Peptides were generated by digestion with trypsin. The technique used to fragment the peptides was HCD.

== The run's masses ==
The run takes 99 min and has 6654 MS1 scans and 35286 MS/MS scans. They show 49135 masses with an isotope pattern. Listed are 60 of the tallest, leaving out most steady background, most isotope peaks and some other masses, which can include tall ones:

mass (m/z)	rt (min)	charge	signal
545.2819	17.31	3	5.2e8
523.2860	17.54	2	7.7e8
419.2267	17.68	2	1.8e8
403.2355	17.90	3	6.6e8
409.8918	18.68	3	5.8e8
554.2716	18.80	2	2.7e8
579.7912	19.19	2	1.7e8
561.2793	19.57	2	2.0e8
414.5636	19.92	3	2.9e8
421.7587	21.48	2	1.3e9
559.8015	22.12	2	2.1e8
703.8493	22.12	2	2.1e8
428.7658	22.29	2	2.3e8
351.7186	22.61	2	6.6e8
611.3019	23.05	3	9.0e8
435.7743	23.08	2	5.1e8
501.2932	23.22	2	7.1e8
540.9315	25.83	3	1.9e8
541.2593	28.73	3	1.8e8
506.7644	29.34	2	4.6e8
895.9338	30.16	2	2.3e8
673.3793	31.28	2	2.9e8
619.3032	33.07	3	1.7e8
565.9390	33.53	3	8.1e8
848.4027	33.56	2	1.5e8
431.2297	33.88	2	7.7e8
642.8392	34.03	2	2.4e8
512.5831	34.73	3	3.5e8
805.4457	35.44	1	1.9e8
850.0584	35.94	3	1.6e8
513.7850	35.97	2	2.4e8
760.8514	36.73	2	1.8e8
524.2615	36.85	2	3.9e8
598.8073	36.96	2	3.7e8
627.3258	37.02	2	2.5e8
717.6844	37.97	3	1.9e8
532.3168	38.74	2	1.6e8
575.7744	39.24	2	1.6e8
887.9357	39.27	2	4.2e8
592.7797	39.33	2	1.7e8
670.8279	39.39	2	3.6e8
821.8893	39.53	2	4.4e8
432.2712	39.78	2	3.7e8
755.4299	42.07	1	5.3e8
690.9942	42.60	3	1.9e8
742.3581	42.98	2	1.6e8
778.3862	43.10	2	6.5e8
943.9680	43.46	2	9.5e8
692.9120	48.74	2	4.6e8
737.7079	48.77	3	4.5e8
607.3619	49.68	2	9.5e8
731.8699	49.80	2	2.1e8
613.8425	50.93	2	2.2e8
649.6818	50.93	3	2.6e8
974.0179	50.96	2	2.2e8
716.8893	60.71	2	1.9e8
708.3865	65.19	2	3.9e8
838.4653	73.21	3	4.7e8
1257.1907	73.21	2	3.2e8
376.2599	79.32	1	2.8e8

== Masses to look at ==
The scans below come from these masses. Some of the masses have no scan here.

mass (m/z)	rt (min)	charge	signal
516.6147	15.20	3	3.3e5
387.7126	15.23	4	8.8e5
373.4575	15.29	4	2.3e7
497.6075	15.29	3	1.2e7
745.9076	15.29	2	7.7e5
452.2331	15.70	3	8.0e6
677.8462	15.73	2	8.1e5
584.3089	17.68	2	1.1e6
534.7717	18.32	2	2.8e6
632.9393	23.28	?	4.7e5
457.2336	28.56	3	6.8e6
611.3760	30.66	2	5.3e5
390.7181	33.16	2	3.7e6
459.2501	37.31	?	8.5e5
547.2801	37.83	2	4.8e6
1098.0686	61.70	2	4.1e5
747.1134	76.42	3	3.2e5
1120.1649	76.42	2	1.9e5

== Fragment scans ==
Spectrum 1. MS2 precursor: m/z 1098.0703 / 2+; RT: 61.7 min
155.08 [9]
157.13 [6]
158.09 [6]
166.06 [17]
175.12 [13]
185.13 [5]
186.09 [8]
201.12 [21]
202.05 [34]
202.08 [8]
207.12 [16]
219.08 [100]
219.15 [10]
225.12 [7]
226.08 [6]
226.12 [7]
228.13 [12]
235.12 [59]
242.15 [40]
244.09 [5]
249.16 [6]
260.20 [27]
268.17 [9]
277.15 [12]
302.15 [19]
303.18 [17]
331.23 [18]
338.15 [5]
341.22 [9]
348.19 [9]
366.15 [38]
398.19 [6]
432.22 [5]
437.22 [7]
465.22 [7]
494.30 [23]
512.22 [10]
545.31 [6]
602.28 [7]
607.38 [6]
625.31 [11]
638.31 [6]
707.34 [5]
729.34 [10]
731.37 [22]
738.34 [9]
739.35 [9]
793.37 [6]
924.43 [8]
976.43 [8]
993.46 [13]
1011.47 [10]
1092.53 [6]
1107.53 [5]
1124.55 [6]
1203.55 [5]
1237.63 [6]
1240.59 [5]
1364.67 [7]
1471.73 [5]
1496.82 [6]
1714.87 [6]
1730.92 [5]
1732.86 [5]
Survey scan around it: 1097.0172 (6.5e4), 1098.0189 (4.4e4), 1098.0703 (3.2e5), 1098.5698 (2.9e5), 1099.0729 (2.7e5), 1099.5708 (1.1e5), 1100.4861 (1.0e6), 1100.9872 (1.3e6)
Fragment ions:
- b2, 219.08
- b3, 366.15
- y2, 260.20
- y4, 494.30
- b3-CH4SO, 302.15
- y3, 331.23
- internal-PHYNL, 625.31
- b13-H2O²⁺, 729.34
- internal-PHYN, 512.22
- b13²⁺, 738.34
- internal-PHYNLN, 739.35
- b2-CH4SO, 155.08
- internal-IYA, 348.19
- b16-NH3²⁺, 924.43
- b8, 976.43
- b10²⁺, 602.28
- a4, 437.22
- b4, 465.22
- y13, 1496.82
- y10-NH3²⁺, 545.31
- y5, 607.38
- y15, 1730.92
- a3, 338.15
- b10, 1203.55
Best match: AM(+15.99)FVPHYNLNANSIIYALK 50%; AM(+15.99)FVPHYNLNANSILYALK 50%

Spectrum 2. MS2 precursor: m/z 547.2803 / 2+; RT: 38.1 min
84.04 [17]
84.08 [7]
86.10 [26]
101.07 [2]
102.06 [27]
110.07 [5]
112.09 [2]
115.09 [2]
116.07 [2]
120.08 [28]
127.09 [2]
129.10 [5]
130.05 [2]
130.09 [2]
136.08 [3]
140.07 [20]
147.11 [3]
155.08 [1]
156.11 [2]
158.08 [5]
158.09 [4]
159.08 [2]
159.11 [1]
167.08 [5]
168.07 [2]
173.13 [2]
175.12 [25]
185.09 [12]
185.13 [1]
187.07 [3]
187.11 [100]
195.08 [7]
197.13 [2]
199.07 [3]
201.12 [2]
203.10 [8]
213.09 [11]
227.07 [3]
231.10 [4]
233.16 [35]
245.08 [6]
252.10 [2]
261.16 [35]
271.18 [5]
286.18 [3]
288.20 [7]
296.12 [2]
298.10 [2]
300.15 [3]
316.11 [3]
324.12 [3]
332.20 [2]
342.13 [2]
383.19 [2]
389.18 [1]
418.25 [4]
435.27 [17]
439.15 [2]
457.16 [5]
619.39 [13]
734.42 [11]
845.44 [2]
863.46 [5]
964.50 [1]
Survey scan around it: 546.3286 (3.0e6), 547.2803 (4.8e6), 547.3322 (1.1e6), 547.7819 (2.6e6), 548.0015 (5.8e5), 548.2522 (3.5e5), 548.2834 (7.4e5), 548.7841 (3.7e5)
Fragment ions:
- F immonium, 120.08
- a1, 102.06
- L/I immonium, 86.10
- y1, 175.12
- E-H2O immonium, 84.04
- y3, 435.27
- y5, 619.39
- b2-H2O, 213.09
- y6, 734.42
- a2, 203.10
- y2, 288.20
- b4-H2O, 457.16
- y2-NH3, 271.18
- y7, 863.46
- y1-NH3, 158.09
- y3-NH3, 418.25
- b2, 231.10
- internal-DAL, 300.15
- internal-EDA, 316.11
- b3-H2O, 342.13
- internal-ALF, 332.20
- y7-H2O, 845.44
- R-NH3 immonium, 112.09
- internal-EDA-H2O, 298.10
- y8, 964.50
Best match: ETEDALFLR 99%

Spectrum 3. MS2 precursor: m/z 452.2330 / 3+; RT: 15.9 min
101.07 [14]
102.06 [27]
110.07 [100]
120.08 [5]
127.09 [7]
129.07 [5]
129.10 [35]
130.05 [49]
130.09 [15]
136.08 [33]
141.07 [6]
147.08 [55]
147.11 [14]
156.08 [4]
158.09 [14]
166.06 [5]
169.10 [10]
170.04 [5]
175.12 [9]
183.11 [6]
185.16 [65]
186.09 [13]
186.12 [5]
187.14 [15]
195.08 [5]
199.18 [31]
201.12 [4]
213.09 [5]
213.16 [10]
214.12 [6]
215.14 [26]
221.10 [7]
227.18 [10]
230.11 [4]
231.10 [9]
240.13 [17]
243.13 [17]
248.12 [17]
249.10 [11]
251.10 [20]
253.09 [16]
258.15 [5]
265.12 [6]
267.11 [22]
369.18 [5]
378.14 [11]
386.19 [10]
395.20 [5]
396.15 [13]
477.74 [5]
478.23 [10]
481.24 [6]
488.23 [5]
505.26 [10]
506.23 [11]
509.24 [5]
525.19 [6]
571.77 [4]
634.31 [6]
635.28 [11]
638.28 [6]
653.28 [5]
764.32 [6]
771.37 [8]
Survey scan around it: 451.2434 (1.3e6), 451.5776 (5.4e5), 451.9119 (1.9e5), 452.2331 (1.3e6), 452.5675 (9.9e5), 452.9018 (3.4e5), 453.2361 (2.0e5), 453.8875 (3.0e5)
Fragment ions:
- H immonium, 110.07
- a2, 185.16
- y1, 147.08
- y1-NH3, 130.05
- internal-LL-CO, 199.18
- E immonium, 102.06
- internal-LE-CO, 215.14
- internal-EH, 267.11
- y2, 248.12
- internal-LE, 243.13
- internal-EK-H2O, 240.13
- Q immonium, 101.07
- internal-EEH, 396.15
- internal-EH-H2O, 249.10
- y8-H2O²⁺, 506.23
- internal-EEH-H2O, 378.14
- y4, 505.26
- b2, 213.16
- y6²⁺, 386.19
- internal-LL, 227.18
- y2-NH3, 231.10
- y6, 771.37
- y5, 634.31
- internal-EEHE, 525.19
- y4-NH3, 488.23
- internal-EK, 258.15
- y1-H2O, 129.07
- internal-LEEH, 509.24
- internal-HEK, 395.20
- y9²⁺, 571.77
- y2-H2O, 230.11
Best match: VLLEEHEKETQ 99%

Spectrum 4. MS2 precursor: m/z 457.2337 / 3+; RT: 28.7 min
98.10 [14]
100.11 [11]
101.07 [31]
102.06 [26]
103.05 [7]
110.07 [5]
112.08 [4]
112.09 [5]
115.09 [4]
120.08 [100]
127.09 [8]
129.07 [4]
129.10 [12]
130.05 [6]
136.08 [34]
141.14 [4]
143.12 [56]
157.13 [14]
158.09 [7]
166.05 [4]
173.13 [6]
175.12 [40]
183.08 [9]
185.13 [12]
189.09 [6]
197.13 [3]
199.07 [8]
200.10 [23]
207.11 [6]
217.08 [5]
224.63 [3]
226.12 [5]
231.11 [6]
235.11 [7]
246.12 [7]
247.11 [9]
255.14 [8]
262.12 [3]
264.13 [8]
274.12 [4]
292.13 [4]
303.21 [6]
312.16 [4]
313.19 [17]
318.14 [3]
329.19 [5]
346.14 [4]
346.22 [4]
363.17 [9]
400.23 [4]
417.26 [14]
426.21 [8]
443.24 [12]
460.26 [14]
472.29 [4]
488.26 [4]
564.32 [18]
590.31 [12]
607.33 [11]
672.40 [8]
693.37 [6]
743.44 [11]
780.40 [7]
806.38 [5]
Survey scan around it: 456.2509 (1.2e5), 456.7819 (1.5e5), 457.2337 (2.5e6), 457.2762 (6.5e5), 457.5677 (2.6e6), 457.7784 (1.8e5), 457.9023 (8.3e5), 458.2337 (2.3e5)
Fragment ions: no ion series assigned
Best match: not identified

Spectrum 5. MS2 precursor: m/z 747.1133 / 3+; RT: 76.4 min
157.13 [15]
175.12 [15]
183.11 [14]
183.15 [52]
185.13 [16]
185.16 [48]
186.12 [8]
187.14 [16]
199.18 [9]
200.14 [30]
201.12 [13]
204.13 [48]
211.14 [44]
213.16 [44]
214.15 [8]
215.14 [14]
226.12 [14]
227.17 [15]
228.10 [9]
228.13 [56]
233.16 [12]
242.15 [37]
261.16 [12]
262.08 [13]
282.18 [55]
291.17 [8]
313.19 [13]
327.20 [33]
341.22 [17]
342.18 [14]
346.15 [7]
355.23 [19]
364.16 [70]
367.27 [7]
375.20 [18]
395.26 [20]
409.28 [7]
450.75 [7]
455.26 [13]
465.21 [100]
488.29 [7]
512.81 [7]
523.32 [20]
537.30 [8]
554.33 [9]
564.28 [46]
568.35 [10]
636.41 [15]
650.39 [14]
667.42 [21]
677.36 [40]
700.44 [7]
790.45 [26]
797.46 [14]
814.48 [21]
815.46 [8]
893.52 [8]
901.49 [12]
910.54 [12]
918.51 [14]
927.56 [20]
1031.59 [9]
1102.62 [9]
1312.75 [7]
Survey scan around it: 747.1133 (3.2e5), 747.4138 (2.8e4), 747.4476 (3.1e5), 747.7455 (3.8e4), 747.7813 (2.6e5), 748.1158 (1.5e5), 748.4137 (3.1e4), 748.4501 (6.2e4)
Fragment ions:
- y4, 465.21
- y3, 364.16
- internal-LN, 228.13
- internal-PLA, 282.18
- internal-LP-CO, 183.15
- a2, 185.16
- y2, 204.13
- y5, 564.28
- b2, 213.16
- internal-LP, 211.14
- y6, 677.36
- internal-LQ, 242.15
- b3, 327.20
- internal-LN-CO, 200.14
- y7, 790.45
- b7, 814.48
- b6, 667.42
- b8, 927.56
- internal-LPLA, 395.26
- internal-PLALQ, 523.32
- internal-LQL, 355.23
- internal-NIF, 375.20
- internal-LNL, 341.22
- internal-LA, 185.13
- internal-PLALQL, 636.41
- internal-LA-CO, 157.13
- internal-LL, 227.17
- internal-NLN, 342.18
- y8, 918.51
- b7-NH3, 797.46
- b6-NH3, 650.39
- internal-VT-H2O, 183.11
- internal-LNLN, 455.26
- internal-ALQ, 313.19
- internal-VT, 201.12
- internal-TC(+57.02), 262.08
- b8-NH3, 910.54
- internal-IF-CO, 233.16
- internal-IF, 261.16
- internal-LL-CO, 199.18
- b5, 554.33
- y9, 1031.59
- y10, 1102.62
- y2-H2O, 186.12
- internal-LQ-CO, 214.15
- b5-NH3, 537.30
- internal-LNIF, 488.29
- y12, 1312.75
- y3-H2O, 346.15
- y8-H2O²⁺, 450.75
Best match: VLNLNIFLPLALQLLVTC(+57.02)GK 99%

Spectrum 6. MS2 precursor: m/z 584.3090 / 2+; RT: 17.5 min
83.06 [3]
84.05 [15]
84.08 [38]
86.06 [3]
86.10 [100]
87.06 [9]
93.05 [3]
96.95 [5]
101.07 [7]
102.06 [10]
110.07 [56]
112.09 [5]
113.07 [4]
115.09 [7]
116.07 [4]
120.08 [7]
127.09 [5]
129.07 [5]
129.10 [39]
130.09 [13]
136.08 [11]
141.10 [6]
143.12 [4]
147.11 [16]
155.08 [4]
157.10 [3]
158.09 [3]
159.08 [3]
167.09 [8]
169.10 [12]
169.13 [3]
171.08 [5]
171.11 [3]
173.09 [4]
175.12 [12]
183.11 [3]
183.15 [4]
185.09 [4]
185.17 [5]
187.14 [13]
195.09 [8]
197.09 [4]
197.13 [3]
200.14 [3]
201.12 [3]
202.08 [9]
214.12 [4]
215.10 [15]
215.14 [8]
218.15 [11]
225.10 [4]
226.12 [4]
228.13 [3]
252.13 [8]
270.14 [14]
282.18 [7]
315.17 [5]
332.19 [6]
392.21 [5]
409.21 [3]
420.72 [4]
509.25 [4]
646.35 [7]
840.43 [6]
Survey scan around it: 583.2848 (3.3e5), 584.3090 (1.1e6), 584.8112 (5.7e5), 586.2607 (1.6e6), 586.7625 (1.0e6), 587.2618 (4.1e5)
Fragment ions:
- L/I immonium, 86.10
- H immonium, 110.07
- y1-H2O, 129.10
- K-NH3 immonium, 84.08
- y1, 147.11
- b2, 215.10
- y1-NH3, 130.09
- internal-TI-CO, 187.14
- y2, 218.15
- N immonium, 87.06
- internal-SN, 202.08
- internal-TI, 215.14
- internal-GH-CO, 167.09
- internal-GH, 195.09
- y6, 646.35
- y8, 840.43
- y3, 332.19
- y3-NH3, 315.17
- y7²⁺, 392.21
- y8²⁺, 420.72
- b2-H2O, 197.09
- internal-IG-CO, 143.12
- internal-HS, 225.10
- y2-NH3, 201.12
- y2-H2O, 200.14
- internal-IG, 171.11
- a1, 86.06
- internal-NL, 228.13
- internal-TI-H2O, 197.13
Best match: (+42.01)-ATIGHSNLNAK 99%

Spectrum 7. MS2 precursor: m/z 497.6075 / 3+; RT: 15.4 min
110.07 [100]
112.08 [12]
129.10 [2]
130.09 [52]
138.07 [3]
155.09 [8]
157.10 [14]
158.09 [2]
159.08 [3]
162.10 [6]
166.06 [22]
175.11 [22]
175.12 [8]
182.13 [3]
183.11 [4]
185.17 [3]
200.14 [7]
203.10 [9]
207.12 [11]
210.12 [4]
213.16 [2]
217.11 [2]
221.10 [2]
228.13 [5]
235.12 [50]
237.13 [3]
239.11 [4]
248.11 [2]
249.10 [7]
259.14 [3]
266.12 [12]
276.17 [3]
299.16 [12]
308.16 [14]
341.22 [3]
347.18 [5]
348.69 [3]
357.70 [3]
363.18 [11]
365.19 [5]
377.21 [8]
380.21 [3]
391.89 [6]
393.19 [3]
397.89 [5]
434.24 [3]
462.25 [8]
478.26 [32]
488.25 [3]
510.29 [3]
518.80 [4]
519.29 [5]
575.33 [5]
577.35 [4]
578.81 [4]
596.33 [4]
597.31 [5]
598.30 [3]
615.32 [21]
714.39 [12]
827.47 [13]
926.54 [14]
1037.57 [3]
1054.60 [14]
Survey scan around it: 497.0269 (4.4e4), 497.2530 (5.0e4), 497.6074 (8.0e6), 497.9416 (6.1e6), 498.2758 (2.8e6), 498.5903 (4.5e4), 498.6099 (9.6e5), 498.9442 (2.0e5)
Fragment ions:
- H immonium, 110.07
- internal-PH, 235.12
- y4, 478.26
- a2, 175.11
- y5, 615.32
- y9, 1054.60
- y5²⁺, 308.16
- y8, 926.54
- y7, 827.47
- y5-H2O²⁺, 299.16
- internal-HQ, 266.12
- y6, 714.39
- internal-PHQ, 363.18
- internal-PH-CO, 207.12
- b2, 203.10
- y3, 377.21
- y1, 175.12
- internal-PHQV, 462.25
- internal-QV-CO, 200.14
- internal-HQV, 365.19
- y5-H2O, 597.31
- internal-QV, 228.13
- y10³⁺, 397.89
- y9-NH3²⁺, 519.29
- internal-PHQVL, 575.33
- internal-HT, 239.11
- y10²⁺, 596.33
- y9-H2O²⁺, 518.80
- internal-QVL, 341.22
- y2-NH3, 259.14
- internal-VH, 237.13
- internal-VL-CO, 185.17
- y9-NH3, 1037.57
- y6-H2O²⁺, 348.69
- y6²⁺, 357.70
- y2, 276.17
- b7-H2O²⁺, 380.21
- y1-NH3, 158.09
- internal-VL, 213.16
- internal-HT-H2O, 221.10
Best match: TTPHQVLVHTTTR 99%

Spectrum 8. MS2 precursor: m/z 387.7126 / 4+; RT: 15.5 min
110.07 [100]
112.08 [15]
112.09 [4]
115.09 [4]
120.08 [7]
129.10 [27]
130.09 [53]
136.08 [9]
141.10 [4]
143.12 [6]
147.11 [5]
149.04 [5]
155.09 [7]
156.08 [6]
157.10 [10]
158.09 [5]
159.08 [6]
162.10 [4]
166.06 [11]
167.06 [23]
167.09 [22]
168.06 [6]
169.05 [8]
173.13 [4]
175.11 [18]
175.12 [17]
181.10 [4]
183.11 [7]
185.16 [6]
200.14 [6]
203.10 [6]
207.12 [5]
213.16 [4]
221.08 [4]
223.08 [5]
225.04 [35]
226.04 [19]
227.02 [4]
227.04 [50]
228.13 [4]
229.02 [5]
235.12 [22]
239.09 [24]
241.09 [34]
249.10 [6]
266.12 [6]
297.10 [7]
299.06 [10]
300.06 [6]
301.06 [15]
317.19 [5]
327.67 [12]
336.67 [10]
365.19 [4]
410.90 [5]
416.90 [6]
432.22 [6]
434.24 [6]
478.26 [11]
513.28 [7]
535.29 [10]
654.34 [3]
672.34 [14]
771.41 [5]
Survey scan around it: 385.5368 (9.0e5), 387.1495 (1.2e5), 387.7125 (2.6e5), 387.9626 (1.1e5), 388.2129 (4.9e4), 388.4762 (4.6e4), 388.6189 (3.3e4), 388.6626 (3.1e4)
Fragment ions:
- H immonium, 110.07
- a2, 175.11
- y1, 175.12
- y5, 672.34
- y5-H2O²⁺, 327.67
- y4, 478.26
- y5²⁺, 336.67
- b2, 203.10
- y7-NH3²⁺, 434.24
- y10³⁺, 416.90
- y1-NH3, 158.09
- y6, 771.41
- R-NH3 immonium, 112.09
- internal-HQV, 365.19
- y5-H2O, 654.34
Best match: TTPHQVLVH(+57.02)TTTR 45%

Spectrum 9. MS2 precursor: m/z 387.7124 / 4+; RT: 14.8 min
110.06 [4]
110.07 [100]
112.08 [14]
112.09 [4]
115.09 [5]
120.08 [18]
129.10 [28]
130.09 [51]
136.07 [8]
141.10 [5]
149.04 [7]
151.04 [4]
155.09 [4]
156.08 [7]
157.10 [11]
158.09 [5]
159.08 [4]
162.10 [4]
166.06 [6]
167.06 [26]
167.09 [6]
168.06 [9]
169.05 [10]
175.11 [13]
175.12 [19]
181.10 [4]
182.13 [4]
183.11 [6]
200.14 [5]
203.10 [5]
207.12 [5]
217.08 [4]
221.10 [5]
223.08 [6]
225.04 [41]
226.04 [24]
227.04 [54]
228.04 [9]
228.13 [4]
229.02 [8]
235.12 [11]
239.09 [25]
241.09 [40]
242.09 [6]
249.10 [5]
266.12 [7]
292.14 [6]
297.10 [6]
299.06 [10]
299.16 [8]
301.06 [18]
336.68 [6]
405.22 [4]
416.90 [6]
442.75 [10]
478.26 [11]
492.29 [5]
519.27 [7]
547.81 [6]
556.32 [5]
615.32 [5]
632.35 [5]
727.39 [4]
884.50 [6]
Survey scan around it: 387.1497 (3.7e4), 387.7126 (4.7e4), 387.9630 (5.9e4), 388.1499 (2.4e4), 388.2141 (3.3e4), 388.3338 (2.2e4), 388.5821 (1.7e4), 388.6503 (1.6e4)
Against scan 7, this peptide measures about 57.02 Da heavier. The peaks in common include scan 7's b2, y1 and y4. Moved by the same mass, divided by the ion's charge: scan 7's y5²⁺ to 336.68, y7 to 884.50, y10³⁺ to 416.90.
Fragment ions:
- H immonium, 110.07
- y1, 175.12
- a2, 175.11
- y4, 478.26
- y7²⁺, 442.75
- y10³⁺, 416.90
- y5²⁺, 336.68
- y7, 884.50
- y9-NH3²⁺, 547.81
- b2, 203.10
- y9²⁺, 556.32
- y1-NH3, 158.09
- y8²⁺, 492.29
- R-NH3 immonium, 112.09
Best match: TTPHQVLVH(+57.02)TTTR 75%

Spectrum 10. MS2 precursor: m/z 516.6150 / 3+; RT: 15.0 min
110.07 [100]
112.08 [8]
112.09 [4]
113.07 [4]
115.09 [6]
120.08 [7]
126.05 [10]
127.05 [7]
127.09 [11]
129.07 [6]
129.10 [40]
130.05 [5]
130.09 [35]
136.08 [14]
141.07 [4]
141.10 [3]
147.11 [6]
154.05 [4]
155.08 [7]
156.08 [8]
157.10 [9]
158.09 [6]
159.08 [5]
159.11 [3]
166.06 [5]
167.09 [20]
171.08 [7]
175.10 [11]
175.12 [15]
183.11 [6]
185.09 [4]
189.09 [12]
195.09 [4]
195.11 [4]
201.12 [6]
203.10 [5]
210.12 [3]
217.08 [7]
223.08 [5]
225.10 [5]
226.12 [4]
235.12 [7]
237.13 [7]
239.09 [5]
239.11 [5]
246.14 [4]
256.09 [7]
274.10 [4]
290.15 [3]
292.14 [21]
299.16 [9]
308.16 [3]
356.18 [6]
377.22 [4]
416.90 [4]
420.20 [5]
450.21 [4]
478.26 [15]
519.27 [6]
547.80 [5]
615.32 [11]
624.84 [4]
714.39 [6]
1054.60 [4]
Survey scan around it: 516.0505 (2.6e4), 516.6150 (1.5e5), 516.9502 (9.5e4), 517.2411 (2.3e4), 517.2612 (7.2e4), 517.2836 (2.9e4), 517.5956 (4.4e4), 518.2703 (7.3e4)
Relative to scan 7, this peptide measures about 57.02 Da heavier. Shared peaks include scan 7's b2, y1, y3, y4, y5, y5²⁺, y6 and y9. Moved by the same mass, divided by the ion's charge: that scan's y10²⁺ to 624.84, y10³⁺ to 416.90.
Fragment ions:
- H immonium, 110.07
- y1, 175.12
- y4, 478.26
- a2, 175.10
- y5, 615.32
- y5-H2O²⁺, 299.16
- y1-NH3, 158.09
- y6, 714.39
- internal-PH(+57.02)QV, 519.27
- internal-PH(+57.02)Q, 420.20
- b2, 203.10
- b2-H2O, 185.09
- y3, 377.22
- y10²⁺, 624.84
- R-NH3 immonium, 112.09
- y10³⁺, 416.90
- y9, 1054.60
- y5²⁺, 308.16
Best match: TTPH(+57.02)QVLVHTTTR 85%

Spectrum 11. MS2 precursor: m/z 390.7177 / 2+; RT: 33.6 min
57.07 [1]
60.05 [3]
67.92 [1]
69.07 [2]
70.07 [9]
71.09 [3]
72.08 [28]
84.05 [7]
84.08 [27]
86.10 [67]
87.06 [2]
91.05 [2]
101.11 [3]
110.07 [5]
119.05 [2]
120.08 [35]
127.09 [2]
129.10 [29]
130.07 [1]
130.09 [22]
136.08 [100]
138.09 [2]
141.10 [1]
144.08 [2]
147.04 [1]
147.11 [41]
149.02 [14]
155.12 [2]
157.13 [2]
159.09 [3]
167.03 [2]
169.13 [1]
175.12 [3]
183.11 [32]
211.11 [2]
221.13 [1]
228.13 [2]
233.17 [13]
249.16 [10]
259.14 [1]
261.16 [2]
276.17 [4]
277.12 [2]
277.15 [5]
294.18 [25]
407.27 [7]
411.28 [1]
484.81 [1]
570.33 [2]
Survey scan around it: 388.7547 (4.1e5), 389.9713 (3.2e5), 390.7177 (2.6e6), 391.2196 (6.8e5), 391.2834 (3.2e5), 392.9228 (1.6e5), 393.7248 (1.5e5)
Fragment ions: no ion series assigned
Best match: unknown

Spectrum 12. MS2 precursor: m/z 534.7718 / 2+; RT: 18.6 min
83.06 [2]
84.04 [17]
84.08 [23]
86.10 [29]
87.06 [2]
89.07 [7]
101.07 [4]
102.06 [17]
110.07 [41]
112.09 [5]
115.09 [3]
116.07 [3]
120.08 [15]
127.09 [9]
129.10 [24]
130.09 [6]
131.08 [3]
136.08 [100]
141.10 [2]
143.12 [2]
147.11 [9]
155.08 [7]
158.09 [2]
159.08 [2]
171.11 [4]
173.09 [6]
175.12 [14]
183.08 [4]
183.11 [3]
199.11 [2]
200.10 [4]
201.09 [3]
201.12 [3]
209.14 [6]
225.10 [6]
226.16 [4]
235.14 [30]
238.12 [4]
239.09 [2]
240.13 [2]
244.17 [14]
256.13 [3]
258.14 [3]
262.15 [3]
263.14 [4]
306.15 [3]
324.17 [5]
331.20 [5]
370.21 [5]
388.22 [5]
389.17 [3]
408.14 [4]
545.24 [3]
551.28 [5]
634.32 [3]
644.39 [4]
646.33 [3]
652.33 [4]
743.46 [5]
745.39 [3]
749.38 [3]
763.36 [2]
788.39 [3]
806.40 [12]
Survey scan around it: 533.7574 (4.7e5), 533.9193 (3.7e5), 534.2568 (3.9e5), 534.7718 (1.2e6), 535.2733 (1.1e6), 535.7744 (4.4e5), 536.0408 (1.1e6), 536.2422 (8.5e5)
Fragment ions:
- Y immonium, 136.08
- a2, 235.14
- y1-H2O, 129.10
- K-NH3 immonium, 84.08
- y2, 244.17
- y8, 806.40
- y1, 147.11
- y1-NH3, 130.09
- y5, 551.28
- y4-H2O, 370.21
- y4, 388.22
- y3, 331.20
- y2-H2O, 226.16
- b2, 263.14
- internal-GPT-H2O, 238.12
- y6, 652.33
- internal-GPT, 256.13
- y8-H2O, 788.39
- y6-H2O, 634.32
- y7, 749.38
Best match: VYGPTYGSPK 99%

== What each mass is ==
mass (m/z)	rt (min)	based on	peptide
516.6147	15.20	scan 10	TTPH(+57.02)QVLVHTTTR
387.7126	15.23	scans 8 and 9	TTPHQVLVH(+57.02)TTTR (uncertain)
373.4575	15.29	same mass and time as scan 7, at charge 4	TTPHQVLVHTTTR
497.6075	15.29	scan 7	TTPHQVLVHTTTR
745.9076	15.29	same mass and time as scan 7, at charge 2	TTPHQVLVHTTTR
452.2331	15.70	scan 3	VLLEEHEKETQ
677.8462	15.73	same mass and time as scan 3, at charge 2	VLLEEHEKETQ
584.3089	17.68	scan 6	(+42.01)-ATIGHSNLNAK
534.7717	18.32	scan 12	VYGPTYGSPK
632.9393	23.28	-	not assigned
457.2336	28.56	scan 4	not assigned
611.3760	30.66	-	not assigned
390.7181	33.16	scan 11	not assigned
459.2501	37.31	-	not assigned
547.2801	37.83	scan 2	ETEDALFLR
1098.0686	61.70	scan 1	AM(+15.99)FVPHYNLNANSIIYALK (I or L uncertain)
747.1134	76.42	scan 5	VLNLNIFLPLALQLLVTC(+57.02)GK
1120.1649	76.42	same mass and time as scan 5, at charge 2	VLNLNIFLPLALQLLVTC(+57.02)GK